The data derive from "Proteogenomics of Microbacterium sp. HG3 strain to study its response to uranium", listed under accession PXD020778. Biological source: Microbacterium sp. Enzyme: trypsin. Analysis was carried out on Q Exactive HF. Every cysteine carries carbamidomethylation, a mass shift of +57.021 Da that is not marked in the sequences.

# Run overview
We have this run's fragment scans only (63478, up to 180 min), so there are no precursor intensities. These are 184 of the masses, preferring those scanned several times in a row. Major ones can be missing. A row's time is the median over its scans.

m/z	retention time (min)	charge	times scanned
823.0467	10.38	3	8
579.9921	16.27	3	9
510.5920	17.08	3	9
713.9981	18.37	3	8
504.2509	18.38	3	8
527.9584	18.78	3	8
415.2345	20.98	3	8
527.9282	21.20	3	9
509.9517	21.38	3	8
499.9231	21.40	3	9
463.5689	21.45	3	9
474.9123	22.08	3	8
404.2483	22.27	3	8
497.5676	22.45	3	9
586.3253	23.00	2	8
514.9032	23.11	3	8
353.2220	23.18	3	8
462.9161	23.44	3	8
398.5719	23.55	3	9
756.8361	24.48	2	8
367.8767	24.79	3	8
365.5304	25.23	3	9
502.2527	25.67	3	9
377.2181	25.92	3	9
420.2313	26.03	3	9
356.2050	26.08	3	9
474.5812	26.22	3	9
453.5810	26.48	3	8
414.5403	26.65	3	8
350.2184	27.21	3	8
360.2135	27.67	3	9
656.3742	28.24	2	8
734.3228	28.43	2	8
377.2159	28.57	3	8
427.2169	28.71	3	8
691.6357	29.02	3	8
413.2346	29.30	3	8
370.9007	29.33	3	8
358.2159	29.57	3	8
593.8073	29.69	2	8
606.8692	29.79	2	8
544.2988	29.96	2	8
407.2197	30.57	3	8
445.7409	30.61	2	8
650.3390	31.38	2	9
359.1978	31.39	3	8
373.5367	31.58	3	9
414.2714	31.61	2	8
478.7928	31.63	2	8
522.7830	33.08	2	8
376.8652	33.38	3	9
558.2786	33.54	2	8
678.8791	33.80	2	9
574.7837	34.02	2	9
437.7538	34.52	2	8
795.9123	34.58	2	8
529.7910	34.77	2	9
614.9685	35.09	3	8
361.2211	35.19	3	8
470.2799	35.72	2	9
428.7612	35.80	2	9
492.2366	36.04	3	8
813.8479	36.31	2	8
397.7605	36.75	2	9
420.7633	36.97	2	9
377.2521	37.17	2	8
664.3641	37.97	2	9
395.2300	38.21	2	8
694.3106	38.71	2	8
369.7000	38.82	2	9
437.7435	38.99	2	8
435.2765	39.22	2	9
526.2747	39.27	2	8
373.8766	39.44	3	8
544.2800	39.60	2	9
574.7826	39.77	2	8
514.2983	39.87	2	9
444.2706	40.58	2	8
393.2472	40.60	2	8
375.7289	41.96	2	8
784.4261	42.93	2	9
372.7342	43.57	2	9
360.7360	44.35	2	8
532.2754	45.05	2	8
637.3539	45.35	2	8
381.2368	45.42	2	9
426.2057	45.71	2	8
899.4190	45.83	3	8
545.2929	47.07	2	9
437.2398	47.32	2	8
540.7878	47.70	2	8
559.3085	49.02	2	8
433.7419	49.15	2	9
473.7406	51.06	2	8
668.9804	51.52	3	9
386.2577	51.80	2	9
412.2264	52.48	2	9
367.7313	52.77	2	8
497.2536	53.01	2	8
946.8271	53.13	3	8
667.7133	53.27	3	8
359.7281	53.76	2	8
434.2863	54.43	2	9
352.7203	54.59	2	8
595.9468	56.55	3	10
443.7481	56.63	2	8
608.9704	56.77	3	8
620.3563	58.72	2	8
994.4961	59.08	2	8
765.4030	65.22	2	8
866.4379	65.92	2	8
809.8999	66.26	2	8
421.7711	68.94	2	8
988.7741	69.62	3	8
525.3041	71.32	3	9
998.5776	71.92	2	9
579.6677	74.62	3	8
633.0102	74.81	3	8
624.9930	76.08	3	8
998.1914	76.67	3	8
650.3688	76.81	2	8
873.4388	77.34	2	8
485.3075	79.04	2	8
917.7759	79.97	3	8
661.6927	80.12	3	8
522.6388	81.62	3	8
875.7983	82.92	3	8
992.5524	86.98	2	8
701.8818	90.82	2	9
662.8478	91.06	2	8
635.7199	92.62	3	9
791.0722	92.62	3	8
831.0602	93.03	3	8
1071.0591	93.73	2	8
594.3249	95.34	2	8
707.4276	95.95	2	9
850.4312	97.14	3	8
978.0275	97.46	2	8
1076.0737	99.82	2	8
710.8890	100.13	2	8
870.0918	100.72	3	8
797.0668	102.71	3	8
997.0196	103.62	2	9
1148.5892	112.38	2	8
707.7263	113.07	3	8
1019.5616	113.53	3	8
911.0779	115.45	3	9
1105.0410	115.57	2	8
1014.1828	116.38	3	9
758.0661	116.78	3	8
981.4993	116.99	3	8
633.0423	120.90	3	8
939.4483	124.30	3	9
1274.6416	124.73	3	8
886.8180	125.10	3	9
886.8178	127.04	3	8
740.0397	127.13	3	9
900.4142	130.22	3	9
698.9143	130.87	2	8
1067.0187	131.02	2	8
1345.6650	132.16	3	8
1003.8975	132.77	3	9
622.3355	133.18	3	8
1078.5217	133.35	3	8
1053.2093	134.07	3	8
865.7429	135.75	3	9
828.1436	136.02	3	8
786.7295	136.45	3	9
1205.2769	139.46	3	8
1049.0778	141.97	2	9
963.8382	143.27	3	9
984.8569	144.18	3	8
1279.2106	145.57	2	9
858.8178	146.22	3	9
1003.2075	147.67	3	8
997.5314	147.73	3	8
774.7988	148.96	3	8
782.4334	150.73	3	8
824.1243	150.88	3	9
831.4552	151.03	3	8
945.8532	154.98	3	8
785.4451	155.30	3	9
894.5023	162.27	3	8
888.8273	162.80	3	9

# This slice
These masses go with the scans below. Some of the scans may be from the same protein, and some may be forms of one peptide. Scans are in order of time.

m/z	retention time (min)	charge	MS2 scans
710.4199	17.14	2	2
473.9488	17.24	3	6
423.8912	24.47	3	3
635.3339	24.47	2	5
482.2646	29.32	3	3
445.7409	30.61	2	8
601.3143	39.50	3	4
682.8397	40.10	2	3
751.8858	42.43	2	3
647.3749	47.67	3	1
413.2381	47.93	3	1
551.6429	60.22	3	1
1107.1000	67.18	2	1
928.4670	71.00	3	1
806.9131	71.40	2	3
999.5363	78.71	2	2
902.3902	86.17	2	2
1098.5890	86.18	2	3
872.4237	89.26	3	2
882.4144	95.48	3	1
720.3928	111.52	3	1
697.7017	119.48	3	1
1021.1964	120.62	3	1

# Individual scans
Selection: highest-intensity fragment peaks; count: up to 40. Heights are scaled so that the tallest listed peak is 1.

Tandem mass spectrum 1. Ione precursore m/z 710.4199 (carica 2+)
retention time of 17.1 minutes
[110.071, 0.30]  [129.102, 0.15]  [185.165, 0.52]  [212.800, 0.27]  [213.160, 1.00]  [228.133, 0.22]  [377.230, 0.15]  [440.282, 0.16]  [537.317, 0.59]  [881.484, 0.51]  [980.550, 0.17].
Fragment matches: 537.317 y5, 881.484 y8 +TKD, 980.550 y9 +V, 213.160 b2 +VL, 440.282 b4 +VQ, 129.102 y1-H2O, 185.165 a2, 228.133 internal-VQ, 110.071 imm H
Proposed peptide: VLVQVTKDPVGHK
Reliability: 90%

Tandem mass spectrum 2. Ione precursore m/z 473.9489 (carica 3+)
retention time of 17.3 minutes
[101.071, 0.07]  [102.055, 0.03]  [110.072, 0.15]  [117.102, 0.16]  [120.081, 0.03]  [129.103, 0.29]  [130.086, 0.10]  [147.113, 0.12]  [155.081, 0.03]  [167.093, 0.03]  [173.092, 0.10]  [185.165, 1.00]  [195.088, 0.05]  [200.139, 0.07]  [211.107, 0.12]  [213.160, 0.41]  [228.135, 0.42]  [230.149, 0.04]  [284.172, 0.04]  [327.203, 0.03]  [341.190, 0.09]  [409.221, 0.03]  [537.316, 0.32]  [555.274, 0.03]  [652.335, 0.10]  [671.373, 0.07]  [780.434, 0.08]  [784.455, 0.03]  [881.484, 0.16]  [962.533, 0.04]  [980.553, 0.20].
The same neutral mass as scan 1, in a different charge state and at about the same time. Recurring here: scan 1's b2, y5, y8 and y9.
Fragment matches: 147.113 y1 +K, 284.172 y2 +H, 341.190 y3 +G, 537.316 y5 +PV, 652.335 y6 +D, 780.434 y7 +K, 881.484 y8 +T, 980.553 y9 +V, 213.160 b2 +VL, 129.103 y1-H2O, 130.086 y1-NH3, 962.533 y9-H2O, 185.165 a2, 167.093 internal-GH-CO, 195.088 internal-GH, 200.139 internal-VQ-CO, 228.135 internal-VQ, 230.149 internal-TK, 327.203 internal-VQV, 101.071 imm Q, 110.072 imm H
Proposed peptide: VLVQVTKDPVGHK
Reliability: 99%

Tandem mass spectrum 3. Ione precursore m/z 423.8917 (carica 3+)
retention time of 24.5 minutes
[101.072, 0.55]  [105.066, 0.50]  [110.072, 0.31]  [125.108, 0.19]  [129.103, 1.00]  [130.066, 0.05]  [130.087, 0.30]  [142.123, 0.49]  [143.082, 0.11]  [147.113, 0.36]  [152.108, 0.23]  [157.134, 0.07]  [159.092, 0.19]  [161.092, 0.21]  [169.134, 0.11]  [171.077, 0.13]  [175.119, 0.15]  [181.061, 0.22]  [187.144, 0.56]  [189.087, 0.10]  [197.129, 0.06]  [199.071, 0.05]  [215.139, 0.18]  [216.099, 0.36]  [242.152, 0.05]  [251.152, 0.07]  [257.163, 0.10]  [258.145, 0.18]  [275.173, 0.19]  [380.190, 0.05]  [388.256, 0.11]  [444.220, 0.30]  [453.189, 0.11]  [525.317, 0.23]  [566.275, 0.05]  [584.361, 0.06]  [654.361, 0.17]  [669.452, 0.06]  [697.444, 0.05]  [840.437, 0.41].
Fragment matches: 147.113 y1 +K, 275.173 y2 +Q, 388.256 y3 +I, 525.317 y4 +H, 654.361 y5 +E, 840.437 y6 +W, 215.139 b2 +LT, 129.103 y1-H2O, 130.087 y1-NH3, 257.163 y2-H2O, 258.145 y2-NH3, 197.129 b2-H2O, 187.144 a2, 453.189 internal-WEH, 566.275 internal-WEHI, 101.072 imm Q, 110.072 imm H, 159.092 imm W
Proposed peptide: LTSQWEHIQK
Reliability: 99%

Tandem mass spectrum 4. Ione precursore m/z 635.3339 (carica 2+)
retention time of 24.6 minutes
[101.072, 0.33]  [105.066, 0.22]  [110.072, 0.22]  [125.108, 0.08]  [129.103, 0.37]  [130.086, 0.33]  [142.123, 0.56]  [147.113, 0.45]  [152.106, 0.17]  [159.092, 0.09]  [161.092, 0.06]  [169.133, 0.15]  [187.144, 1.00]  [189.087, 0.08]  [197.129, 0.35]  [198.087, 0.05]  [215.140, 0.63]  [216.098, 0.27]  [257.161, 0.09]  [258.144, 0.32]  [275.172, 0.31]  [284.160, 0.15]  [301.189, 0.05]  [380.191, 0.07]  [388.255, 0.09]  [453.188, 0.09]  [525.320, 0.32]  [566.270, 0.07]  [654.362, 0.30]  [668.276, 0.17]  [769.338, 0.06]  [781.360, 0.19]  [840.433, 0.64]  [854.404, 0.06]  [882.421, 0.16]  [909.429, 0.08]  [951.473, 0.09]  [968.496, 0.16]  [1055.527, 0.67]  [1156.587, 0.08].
Same neutral mass as scan 3, at another charge and at about the same time. The peaks in common include scan 3's b2, y1, y2, y3, y4, y5 and y6.
Fragment matches: 147.113 y1 +K, 275.172 y2 +Q, 388.255 y3 +I, 525.320 y4 +H, 654.362 y5 +E, 840.433 y6 +W, 968.496 y7 +Q, 1055.527 y8 +S, 1156.587 y9 +T, 215.140 b2 +LT, 882.421 b7, 129.103 y1-H2O, 130.086 y1-NH3, 257.161 y2-H2O, 258.144 y2-NH3, 951.473 y7-NH3, 197.129 b2-H2O, 284.160 b3-H2O, 187.144 a2, 161.092 internal-TS-CO, 189.087 internal-TS, 198.087 internal-SQ-H2O, 216.098 internal-SQ, 380.191 internal-EHI, 453.188 internal-WEH, 566.270 internal-WEHI, 101.072 imm Q, 110.072 imm H, 159.092 imm W
Proposed peptide: LTSQWEHIQK
Reliability: 99%

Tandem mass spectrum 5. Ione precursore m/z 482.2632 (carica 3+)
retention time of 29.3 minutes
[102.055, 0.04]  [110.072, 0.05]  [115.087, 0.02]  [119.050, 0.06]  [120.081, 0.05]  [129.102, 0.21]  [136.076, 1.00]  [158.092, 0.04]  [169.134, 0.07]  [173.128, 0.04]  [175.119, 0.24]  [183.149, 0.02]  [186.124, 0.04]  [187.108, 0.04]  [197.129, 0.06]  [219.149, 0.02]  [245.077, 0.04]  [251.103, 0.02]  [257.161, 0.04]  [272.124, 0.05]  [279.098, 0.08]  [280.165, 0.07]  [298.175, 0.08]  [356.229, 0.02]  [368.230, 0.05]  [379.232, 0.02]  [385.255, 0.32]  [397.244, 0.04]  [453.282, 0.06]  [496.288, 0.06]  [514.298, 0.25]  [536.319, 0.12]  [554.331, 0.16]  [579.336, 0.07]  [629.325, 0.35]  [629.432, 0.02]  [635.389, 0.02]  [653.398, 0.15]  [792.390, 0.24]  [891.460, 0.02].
Fragment matches: 175.119 y1 +R, 385.255 y3 +PL, 514.298 y4 +E, 629.325 y5 +D, 792.390 y6 +Y, 891.460 y7 +V, 257.161 b3 +AGK, 453.282 b5 +PV, 554.331 b6 +T, 653.398 b7 +V, 158.092 y1-NH3, 368.230 y3-NH3, 496.288 y4-H2O, 120.081 b3-H2O^2, 536.319 b6-H2O, 635.389 b7-H2O, 169.134 internal-PV-CO, 186.124 internal-GK, 197.129 internal-PV, 245.077 internal-DE, 251.103 internal-YD-CO, 279.098 internal-YD, 280.165 internal-PVT-H2O, 298.175 internal-PVT, 397.244 internal-PVTV, 102.055 imm E, 136.076 imm Y
Proposed peptide: AGKPVTVYDEPLR
Reliability: 99%

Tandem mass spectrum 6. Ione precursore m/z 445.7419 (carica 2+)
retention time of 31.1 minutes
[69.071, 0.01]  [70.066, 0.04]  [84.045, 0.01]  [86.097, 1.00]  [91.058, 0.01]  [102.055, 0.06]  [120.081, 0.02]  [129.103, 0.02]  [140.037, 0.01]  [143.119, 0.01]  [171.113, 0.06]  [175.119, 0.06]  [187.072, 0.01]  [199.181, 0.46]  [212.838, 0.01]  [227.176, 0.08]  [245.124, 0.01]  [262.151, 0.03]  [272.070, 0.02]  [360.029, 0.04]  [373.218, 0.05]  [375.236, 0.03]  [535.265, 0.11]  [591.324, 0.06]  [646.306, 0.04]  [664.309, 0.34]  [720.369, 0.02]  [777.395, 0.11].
Fragment matches: 175.119 y1 +R, 262.151 y2 +S, 375.236 y3 +L, 535.265 y4 +C, 664.309 y5 +E, 777.395 y6 +I, 227.176 b2 +LI, 245.124 y2-NH3, 646.306 y5-H2O, 199.181 a2, 84.045 imm E-H2O, 86.097 imm L/I, 102.055 imm E
Proposed peptide: LIECLSR
Reliability: 99%

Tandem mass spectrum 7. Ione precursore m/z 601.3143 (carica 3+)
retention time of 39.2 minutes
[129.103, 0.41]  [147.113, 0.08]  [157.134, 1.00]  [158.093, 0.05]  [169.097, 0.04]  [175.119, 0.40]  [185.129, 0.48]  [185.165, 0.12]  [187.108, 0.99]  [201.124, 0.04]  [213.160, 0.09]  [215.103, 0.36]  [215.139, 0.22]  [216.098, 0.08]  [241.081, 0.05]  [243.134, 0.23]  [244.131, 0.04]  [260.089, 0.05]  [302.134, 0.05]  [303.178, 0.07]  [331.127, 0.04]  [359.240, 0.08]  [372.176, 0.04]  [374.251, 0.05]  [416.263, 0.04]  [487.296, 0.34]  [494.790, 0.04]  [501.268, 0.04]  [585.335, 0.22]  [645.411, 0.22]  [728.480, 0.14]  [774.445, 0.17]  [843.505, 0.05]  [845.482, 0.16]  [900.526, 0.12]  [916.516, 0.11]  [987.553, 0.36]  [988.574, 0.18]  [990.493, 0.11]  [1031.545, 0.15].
Fragment matches: 147.113 y1 +K, 374.251 y3 +AR, 645.411 y6 +GTL, 774.445 y7 +E, 845.482 y8 +A, 916.516 y9 +A, 1031.545 y10 +D, 185.129 b2 +AI, 129.103 y1-H2O, 157.134 a2, 331.127 internal-SQD, 372.176 internal-IEE
Proposed peptide: AIIEESQDAAEGTLARK
Reliability: 99%

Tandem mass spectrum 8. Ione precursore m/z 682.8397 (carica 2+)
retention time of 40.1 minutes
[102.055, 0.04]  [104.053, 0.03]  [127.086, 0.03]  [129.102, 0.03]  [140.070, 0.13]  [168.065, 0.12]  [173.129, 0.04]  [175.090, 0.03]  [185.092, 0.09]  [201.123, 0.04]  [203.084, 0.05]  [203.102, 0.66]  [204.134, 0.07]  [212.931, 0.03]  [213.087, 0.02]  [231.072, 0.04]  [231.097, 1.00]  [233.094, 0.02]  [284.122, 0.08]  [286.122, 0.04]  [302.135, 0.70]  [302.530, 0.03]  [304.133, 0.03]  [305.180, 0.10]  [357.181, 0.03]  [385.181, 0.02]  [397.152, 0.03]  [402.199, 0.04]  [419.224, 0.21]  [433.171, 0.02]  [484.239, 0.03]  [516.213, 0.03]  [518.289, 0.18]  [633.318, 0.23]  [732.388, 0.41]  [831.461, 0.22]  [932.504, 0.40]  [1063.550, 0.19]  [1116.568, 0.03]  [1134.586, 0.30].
Fragment matches: 204.134 y2 +GK, 305.180 y3 +T, 419.224 y4 +N, 518.289 y5 +V, 633.318 y6 +D, 732.388 y7 +V, 831.461 y8 +V, 932.504 y9 +T, 1063.550 y10 +M, 1134.586 y11 +A, 231.097 b2 +TE, 302.135 b3 +A, 433.171 b4 +M, 129.102 y1-H2O, 402.199 y4-NH3, 1116.568 y11-H2O, 213.087 b2-H2O, 284.122 b3-H2O, 516.213 b5-H2O, 203.102 a2, 173.129 internal-TV-CO, 175.090 internal-AM-CO, 201.123 internal-TV, 203.084 internal-AM, 233.094 internal-MT, 286.122 internal-AMT-H2O, 304.133 internal-AMT, 102.055 imm E, 104.053 imm M
Proposed peptide: TEAMTVVDVNTGK
Reliability: 99%

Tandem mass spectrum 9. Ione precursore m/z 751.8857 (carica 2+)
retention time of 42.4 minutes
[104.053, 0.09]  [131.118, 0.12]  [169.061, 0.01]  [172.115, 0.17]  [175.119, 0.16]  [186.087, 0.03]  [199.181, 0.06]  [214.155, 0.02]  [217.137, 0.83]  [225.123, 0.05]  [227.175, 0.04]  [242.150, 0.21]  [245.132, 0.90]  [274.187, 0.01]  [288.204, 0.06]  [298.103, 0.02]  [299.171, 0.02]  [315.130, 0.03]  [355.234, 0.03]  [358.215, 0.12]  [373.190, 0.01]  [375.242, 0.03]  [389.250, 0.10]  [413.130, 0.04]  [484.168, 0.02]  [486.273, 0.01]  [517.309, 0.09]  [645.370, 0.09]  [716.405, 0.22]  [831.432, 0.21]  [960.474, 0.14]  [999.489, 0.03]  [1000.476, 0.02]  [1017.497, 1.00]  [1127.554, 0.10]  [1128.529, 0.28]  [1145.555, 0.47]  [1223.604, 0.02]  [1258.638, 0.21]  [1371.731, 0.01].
Fragment matches: 175.119 y1 +R, 288.204 y2 +I, 389.250 y3 +T, 517.309 y4 +Q, 645.370 y5 +Q, 716.405 y6 +A, 831.432 y7 +D, 960.474 y8 +E, 1017.497 y9 +G, 1145.555 y10 +Q, 1258.638 y11 +I, 1371.731 y12 +L, 245.132 b2 +ML, 358.215 b3 +I, 486.273 b4 +Q, 999.489 y9-H2O, 1000.476 y9-NH3, 1127.554 y10-H2O, 1128.529 y10-NH3, 217.137 a2, 186.087 internal-QG, 199.181 internal-LI-CO, 214.155 internal-IQ-CO, 227.175 internal-LI, 242.150 internal-IQ, 299.171 internal-IQG, 315.130 internal-QGE, 355.234 internal-LIQ, 104.053 imm M
Proposed peptide: MLIQGEDAQQTIR
Reliability: 99%

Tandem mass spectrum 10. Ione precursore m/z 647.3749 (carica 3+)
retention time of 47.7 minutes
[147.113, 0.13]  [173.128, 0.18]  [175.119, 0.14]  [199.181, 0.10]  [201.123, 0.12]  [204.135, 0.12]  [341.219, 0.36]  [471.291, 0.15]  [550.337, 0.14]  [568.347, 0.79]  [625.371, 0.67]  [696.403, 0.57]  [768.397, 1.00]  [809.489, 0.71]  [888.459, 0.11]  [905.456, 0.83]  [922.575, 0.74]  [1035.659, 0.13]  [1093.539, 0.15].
Fragment matches: 147.113 y1 +K, 204.135 y2 +G, 471.291 y5 +PGL, 568.347 y6 +P, 625.371 y7 +G, 696.403 y8 +A, 809.489 y9 +L, 922.575 y10 +L, 1035.659 y11 +I, 768.397 b7, 905.456 b8 +H
Proposed peptide: IQSRPADHILLAGPPGLGK
Reliability: 99%

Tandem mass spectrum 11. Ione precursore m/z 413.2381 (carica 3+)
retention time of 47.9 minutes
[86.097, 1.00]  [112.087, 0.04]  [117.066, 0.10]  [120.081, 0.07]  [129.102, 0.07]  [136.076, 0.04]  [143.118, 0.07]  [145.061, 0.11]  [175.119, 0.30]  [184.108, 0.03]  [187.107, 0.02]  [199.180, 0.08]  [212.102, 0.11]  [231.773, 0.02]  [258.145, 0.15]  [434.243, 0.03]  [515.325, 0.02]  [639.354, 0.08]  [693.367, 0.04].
Fragment matches: 175.119 y1 +R, 434.243 y7^2, 145.061 b2 +SG, 258.145 b3 +L, 639.354 y5-NH3, 117.066 a2, 184.108 internal-PN-CO, 212.102 internal-PN, 693.367 internal-PNPLRD, 86.097 imm L/I, 112.087 imm R-NH3
Proposed peptide: SGLLPNPLRDR
Reliability: 90%

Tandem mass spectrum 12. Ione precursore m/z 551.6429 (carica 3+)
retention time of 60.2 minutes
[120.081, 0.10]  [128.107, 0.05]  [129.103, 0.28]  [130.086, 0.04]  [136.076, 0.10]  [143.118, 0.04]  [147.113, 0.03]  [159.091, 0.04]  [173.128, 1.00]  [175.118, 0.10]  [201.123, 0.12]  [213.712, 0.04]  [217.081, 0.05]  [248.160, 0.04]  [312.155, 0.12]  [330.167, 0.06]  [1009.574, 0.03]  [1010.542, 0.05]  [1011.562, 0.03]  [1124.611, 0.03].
Fragment matches: 147.113 y1 +K, 248.160 y2 +T, 1010.542 y9, 201.123 b2 +TV, 129.103 y1-H2O, 130.086 y1-NH3, 173.128 a2, 217.081 internal-DT, 312.155 internal-DTI-H2O, 330.167 internal-DTI, 120.081 imm F
Proposed peptide: TVDTILFDKTGTLTK
Reliability: 90%

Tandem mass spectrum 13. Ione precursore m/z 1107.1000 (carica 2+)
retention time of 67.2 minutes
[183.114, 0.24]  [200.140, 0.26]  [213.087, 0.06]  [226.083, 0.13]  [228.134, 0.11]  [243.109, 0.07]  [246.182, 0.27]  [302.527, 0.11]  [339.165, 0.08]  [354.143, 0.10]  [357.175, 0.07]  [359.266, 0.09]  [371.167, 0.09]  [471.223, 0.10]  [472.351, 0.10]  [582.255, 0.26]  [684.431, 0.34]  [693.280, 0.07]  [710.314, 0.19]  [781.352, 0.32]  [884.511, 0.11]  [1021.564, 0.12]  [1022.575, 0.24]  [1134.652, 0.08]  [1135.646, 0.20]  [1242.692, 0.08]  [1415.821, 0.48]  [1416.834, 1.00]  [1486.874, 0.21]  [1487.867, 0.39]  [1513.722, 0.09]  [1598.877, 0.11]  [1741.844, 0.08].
Fragment matches: 246.182 y2 +VK, 359.266 y3 +L, 472.351 y4 +L, 684.431 y6 +PD, 884.511 y8 +AE, 1021.564 y9 +H, 1134.652 y10 +L, 1415.821 y13 +PAL, 1486.874 y14 +A, 228.134 b2 +QV, 357.175 b3 +E, 471.223 b4 +N, 1741.844 b16, 339.165 b3-H2O, 582.255 b5-NH3, 710.314 b6-NH3, 781.352 b7-NH3, 200.140 a2, 213.087 internal-PD, 243.109 internal-NQ, 371.167 internal-NQQ
Proposed peptide: QVENQQAPALLHAEPDLLVK
Reliability: 99%

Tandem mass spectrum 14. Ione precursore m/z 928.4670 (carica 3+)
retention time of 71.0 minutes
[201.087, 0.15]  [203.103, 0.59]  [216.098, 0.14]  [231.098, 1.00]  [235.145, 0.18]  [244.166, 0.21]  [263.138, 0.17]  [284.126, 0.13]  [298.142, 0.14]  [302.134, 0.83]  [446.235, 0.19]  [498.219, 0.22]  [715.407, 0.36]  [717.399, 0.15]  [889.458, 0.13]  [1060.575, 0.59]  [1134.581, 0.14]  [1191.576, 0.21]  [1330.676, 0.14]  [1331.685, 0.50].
Fragment matches: 1134.581 y11, 1191.576 y12 +G, 231.098 b2 +TE, 302.134 b3 +A, 284.126 b3-H2O, 203.103 a2, 201.087 internal-EA, 216.098 internal-NT
Proposed peptide: TEAMTVVDVNTGKFVGSGGNLEETVTK
Reliability: 60%
Other candidates: anything else 40%

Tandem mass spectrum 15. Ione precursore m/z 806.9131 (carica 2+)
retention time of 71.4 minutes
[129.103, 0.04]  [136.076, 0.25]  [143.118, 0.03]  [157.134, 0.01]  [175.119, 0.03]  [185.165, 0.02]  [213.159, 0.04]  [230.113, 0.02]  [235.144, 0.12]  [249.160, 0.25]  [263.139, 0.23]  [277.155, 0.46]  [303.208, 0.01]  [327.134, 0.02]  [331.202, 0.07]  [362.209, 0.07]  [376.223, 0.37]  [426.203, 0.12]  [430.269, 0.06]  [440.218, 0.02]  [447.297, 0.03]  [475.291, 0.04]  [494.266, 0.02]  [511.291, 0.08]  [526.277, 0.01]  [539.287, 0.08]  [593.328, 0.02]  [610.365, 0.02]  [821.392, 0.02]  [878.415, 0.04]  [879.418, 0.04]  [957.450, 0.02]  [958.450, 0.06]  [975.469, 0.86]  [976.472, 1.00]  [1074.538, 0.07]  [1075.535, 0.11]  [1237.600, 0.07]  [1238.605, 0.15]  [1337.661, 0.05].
Fragment matches: 175.119 y1 +R, 821.392 y8, 878.415 y9 +G, 975.469 y10 +P, 1074.538 y11 +V, 1237.600 y12 +Y, 277.155 b2 +YL, 376.223 b3 +V, 539.287 b4 +Y, 957.450 y10-H2O, 958.450 y10-NH3, 249.160 a2, 511.291 a4, 185.165 internal-LV-CO, 213.159 internal-LV, 235.144 internal-VY-CO, 263.139 internal-VY, 362.209 internal-VYV, 475.291 internal-LVYV, 136.076 imm Y, 976.472 y10 isotope
Proposed peptide: YLVYVPGGSMNGISR
Reliability: 99%

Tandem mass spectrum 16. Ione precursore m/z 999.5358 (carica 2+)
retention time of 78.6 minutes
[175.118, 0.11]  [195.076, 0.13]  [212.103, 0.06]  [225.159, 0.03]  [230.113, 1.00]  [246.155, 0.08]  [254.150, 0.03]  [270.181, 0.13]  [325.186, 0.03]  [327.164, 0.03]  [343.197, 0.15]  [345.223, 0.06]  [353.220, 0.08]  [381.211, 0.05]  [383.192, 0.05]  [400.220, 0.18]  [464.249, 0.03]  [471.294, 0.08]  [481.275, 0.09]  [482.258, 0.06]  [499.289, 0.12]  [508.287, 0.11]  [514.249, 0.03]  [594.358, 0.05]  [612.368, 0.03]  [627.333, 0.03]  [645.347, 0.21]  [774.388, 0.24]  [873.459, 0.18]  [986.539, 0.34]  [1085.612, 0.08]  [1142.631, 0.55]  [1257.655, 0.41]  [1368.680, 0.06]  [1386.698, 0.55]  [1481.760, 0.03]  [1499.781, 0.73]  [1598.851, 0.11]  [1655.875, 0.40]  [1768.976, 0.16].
Fragment matches: 175.118 y1 +R, 246.155 y2 +A, 345.223 y3 +V, 508.287 y4 +Y, 645.347 y5 +H, 774.388 y6 +E, 873.459 y7 +V, 986.539 y8 +L, 1085.612 y9 +V, 1142.631 y10 +G, 1257.655 y11 +D, 1386.698 y12 +E, 1499.781 y13 +L, 1598.851 y14 +V, 1655.875 y15 +G, 230.113 b2 +TQ, 343.197 b3 +I, 400.220 b4 +G, 499.289 b5 +V, 612.368 b6 +L, 1368.680 y12-H2O, 1481.760 y13-H2O, 212.103 b2-H2O, 325.186 b3-H2O, 383.192 b4-NH3, 481.275 b5-H2O, 482.258 b5-NH3, 594.358 b6-H2O, 471.294 a5, 270.181 internal-IGV
Proposed peptide: TQIGVLEDGVLVEHYVAR
Reliability: 99%

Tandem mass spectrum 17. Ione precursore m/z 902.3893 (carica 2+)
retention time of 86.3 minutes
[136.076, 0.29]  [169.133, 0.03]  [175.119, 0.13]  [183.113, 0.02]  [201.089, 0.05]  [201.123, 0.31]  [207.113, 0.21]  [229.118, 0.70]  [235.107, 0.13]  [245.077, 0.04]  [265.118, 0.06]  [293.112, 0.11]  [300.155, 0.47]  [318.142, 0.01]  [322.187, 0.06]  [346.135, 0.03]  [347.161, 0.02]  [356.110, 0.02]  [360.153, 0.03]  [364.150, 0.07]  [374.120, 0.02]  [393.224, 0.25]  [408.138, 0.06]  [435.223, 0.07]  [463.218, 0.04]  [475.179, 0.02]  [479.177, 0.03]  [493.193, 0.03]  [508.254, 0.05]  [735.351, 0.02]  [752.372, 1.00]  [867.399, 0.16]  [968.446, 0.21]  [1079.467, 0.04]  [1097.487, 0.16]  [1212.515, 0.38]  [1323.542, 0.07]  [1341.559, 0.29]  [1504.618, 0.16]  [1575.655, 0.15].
Fragment matches: 175.119 y1 +R, 322.187 y2 +F, 393.224 y3 +A, 508.254 y4 +D, 752.372 y6 +PF, 867.399 y7 +D, 968.446 y8 +T, 1097.487 y9 +E, 1212.515 y10 +D, 1341.559 y11 +E, 1504.618 y12 +Y, 1575.655 y13 +A, 229.118 b2 +VE, 300.155 b3 +A, 463.218 b4 +Y, 735.351 y6-NH3, 1323.542 y11-H2O, 201.123 a2, 435.223 a4, 207.113 internal-AY-CO, 235.107 internal-AY, 245.077 internal-ED, 265.118 internal-YE-CO, 293.112 internal-YE, 356.110 internal-EDE-H2O, 360.153 internal-DPF, 364.150 internal-EAY, 374.120 internal-EDE, 408.138 internal-YED, 475.179 internal-DPFD, 479.177 internal-AYED, 493.193 internal-EAYE, 136.076 imm Y
Proposed peptide: VEAYEDETDPFDAFR
Reliability: 99%

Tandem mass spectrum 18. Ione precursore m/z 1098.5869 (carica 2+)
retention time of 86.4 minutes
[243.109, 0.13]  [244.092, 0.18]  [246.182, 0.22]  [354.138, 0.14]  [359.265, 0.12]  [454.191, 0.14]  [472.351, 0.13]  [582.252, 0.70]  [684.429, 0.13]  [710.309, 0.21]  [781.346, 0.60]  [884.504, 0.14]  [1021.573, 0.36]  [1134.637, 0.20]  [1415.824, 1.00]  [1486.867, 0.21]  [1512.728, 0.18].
Compared with scan 13, the neutral mass is about 17.03 Da lighter. Shared peaks include scan 13's y3, y4, y6, y8, y9, y10, y13 and y14. Moved by the same mass: that scan's b4 to 454.191.
Fragment matches: 246.182 y2 +VK, 359.265 y3 +L, 472.351 y4 +L, 684.429 y6 +PD, 884.504 y8 +AE, 1021.573 y9 +H, 1134.637 y10 +L, 1415.824 y13 +PAL, 1486.867 y14 +A, 454.191 b4, 582.252 b5 +Q, 710.309 b6 +Q, 781.346 b7 +A, 1512.728 b14, 243.109 internal-NQ, 244.092 internal-EN
Proposed peptide: (-17.03)-QVENQQAPALLHAEPDLLVK
Reliability: 99%

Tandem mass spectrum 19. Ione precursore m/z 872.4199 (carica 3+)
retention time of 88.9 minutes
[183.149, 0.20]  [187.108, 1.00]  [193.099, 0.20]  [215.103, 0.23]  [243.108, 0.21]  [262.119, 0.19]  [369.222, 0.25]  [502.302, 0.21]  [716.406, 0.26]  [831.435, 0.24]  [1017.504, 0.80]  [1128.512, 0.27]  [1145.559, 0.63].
Fragment matches: 716.406 y6, 831.435 y7 +D, 1017.504 y9 +GE, 1145.559 y10 +Q, 215.103 b2 +DV, 187.108 a2, 262.119 internal-FN
Proposed peptide: DVFNEDFTKM(+15.99)LIQGEDAQQTIR with an M+1 precursor
Reliability: 50%
Other candidates: DVFN(+0.98)EDFTKM(+15.99)LIQGEDAQQTIR 5%; anything else 45%

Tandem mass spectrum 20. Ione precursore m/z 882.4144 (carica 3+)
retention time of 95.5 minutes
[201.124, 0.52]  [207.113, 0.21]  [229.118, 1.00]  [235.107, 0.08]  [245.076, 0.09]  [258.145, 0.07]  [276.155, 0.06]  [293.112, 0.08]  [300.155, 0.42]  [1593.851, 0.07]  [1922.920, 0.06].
Against scan 17, the neutral mass is about 841.46 Da heavier. Recurring here: scan 17's b2 and b3. Moved by the same mass: that scan's y6 to 1593.851 (y13 here).
Fragment matches: 276.155 y2 +EK, 1593.851 y13, 229.118 b2 +VE, 300.155 b3 +A, 258.145 y2-H2O, 201.124 a2, 207.113 internal-AY-CO, 235.107 internal-AY, 245.076 internal-ED, 293.112 internal-YE
Proposed peptide: VEAYEDETDPFDAFRITEQIEK
Reliability: 60%
Other candidates: anything else 40%

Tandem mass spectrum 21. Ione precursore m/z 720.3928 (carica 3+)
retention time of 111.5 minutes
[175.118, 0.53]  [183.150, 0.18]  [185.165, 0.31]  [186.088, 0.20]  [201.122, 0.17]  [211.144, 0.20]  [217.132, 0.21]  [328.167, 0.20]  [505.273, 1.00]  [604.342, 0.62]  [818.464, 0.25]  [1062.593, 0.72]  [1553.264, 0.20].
Fragment matches: 175.118 y1 +R, 505.273 y5, 604.342 y6 +V, 818.464 y8 +TL, 1062.593 y10 +PF, 186.088 b3 +GAG, 183.150 internal-IP-CO, 201.122 internal-SI, 211.144 internal-IP
Proposed peptide: GAGATSIPLELSPFTLVGATTR
Reliability: 90%

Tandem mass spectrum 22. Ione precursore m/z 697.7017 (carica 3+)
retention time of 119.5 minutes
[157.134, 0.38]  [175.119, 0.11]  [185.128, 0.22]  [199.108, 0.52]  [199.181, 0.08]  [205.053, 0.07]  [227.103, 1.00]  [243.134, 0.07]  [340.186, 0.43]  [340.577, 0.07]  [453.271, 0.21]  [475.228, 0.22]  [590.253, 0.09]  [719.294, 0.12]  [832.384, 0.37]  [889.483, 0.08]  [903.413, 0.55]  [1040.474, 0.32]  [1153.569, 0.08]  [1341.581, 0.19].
Fragment matches: 175.119 y1 +R, 475.228 y4 +ENG, 590.253 y5 +D, 719.294 y6 +E, 832.384 y7 +I, 903.413 y8 +A, 1040.474 y9 +H, 1153.569 y10 +L, 185.128 b2 +LA, 157.134 a2, 199.108 internal-PE-CO, 227.103 internal-PE, 243.134 internal-EI, 340.186 internal-PEI, 453.271 internal-PEIL
Proposed peptide: LAPEILLGMLHAIEDENGR
Reliability: 99%

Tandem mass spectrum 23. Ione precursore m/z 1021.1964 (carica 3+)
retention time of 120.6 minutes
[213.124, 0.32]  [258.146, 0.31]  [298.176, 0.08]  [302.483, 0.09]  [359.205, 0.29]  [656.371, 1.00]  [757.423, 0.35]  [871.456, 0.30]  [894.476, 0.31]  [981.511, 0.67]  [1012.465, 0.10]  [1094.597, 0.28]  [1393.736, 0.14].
Fragment matches: 359.205 y3 +PSR, 757.423 y7, 894.476 y8 +H, 981.511 y9 +S, 1094.597 y10 +I, 1393.736 y13 +AEV, 258.146 b3 +SAV, 656.371 b7, 298.176 internal-PSL
Proposed peptide: SAVPSLTEFEHAAQSLAEVISHTPSLPSR
Reliability: 90%

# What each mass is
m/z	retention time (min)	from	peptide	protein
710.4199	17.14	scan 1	VLVQVTKDPVGHK	Ribonuclease E (A0A4Y4B779)
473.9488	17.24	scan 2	VLVQVTKDPVGHK	Ribonuclease E (A0A4Y4B779)
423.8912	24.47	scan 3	LTSQWEHIQK	Ribonuclease E (A0A4Y4B779)
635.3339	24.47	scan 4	LTSQWEHIQK	Ribonuclease E (A0A4Y4B779)
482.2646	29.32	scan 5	AGKPVTVYDEPLR	-
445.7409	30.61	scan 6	LIECLSR	Ribonuclease E (A0A4Y4B779)
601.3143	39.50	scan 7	AIIEESQDAAEGTLARK	-
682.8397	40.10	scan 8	TEAMTVVDVNTGK	Ribonuclease E (A0A4Y4B779)
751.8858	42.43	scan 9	MLIQGEDAQQTIR	Ribonuclease E (A0A4Y4B779)
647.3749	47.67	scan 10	IQSRPADHILLAGPPGLGK	ruvB
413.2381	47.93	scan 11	SGLLPNPLRDR	ruvB
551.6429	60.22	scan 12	TVDTILFDKTGTLTK	-
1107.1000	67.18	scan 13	QVENQQAPALLHAEPDLLVK	Ribonuclease E (A0A4Y4B779)
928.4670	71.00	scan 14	TEAMTVVDVNTGKFVGSGGNLEETVTK (uncertain)	Ribonuclease E (A0A4Y4B779), if the peptide is right
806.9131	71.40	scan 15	YLVYVPGGSMNGISR	Ribonuclease E (A0A4Y4B779)
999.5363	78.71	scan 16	TQIGVLEDGVLVEHYVAR	Ribonuclease E (A0A4Y4B779)
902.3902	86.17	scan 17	VEAYEDETDPFDAFR	Ribonuclease E (A0A4Y4B779)
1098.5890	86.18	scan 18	(-17.03)-QVENQQAPALLHAEPDLLVK	Ribonuclease E (A0A4Y4B779)
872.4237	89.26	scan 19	DVFNEDFTKM(+15.99)LIQGEDAQQTIR with an M+1 precursor (uncertain)	Ribonuclease E (A0A4Y4B779), if the peptide is right
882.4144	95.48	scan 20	VEAYEDETDPFDAFRITEQIEK (uncertain)	Ribonuclease E (A0A4Y4B779), if the peptide is right
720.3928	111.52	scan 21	GAGATSIPLELSPFTLVGATTR	ruvB
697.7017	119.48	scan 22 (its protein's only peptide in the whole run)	LAPEILLGMLHAIEDENGR	folK (rests on one peptide)
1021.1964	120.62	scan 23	SAVPSLTEFEHAAQSLAEVISHTPSLPSR	-

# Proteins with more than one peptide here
- Scans 1, 2, 3, 4, 6, 8, 9, 13, 15, 16, 17 and 18: 9 peptides of Ribonuclease E (MLI01_09690, A0A4Y4B779, Microbacterium maritypicum). These scans cover residues 307-324, 390-402, 416-430, 475-504, 517-529, 543-557, 583-595 and 651-657 of its 871 residues. Scans 14, 19 and 20 may belong here too.
- Scans 10, 11 and 21: 3 peptides of Holliday junction branch migration DNA helicase RuvB (ruvB, A0ACD4BB51, Microbacterium maritypicum). These scans cover residues 49-67 and 141-173 of its 341 residues.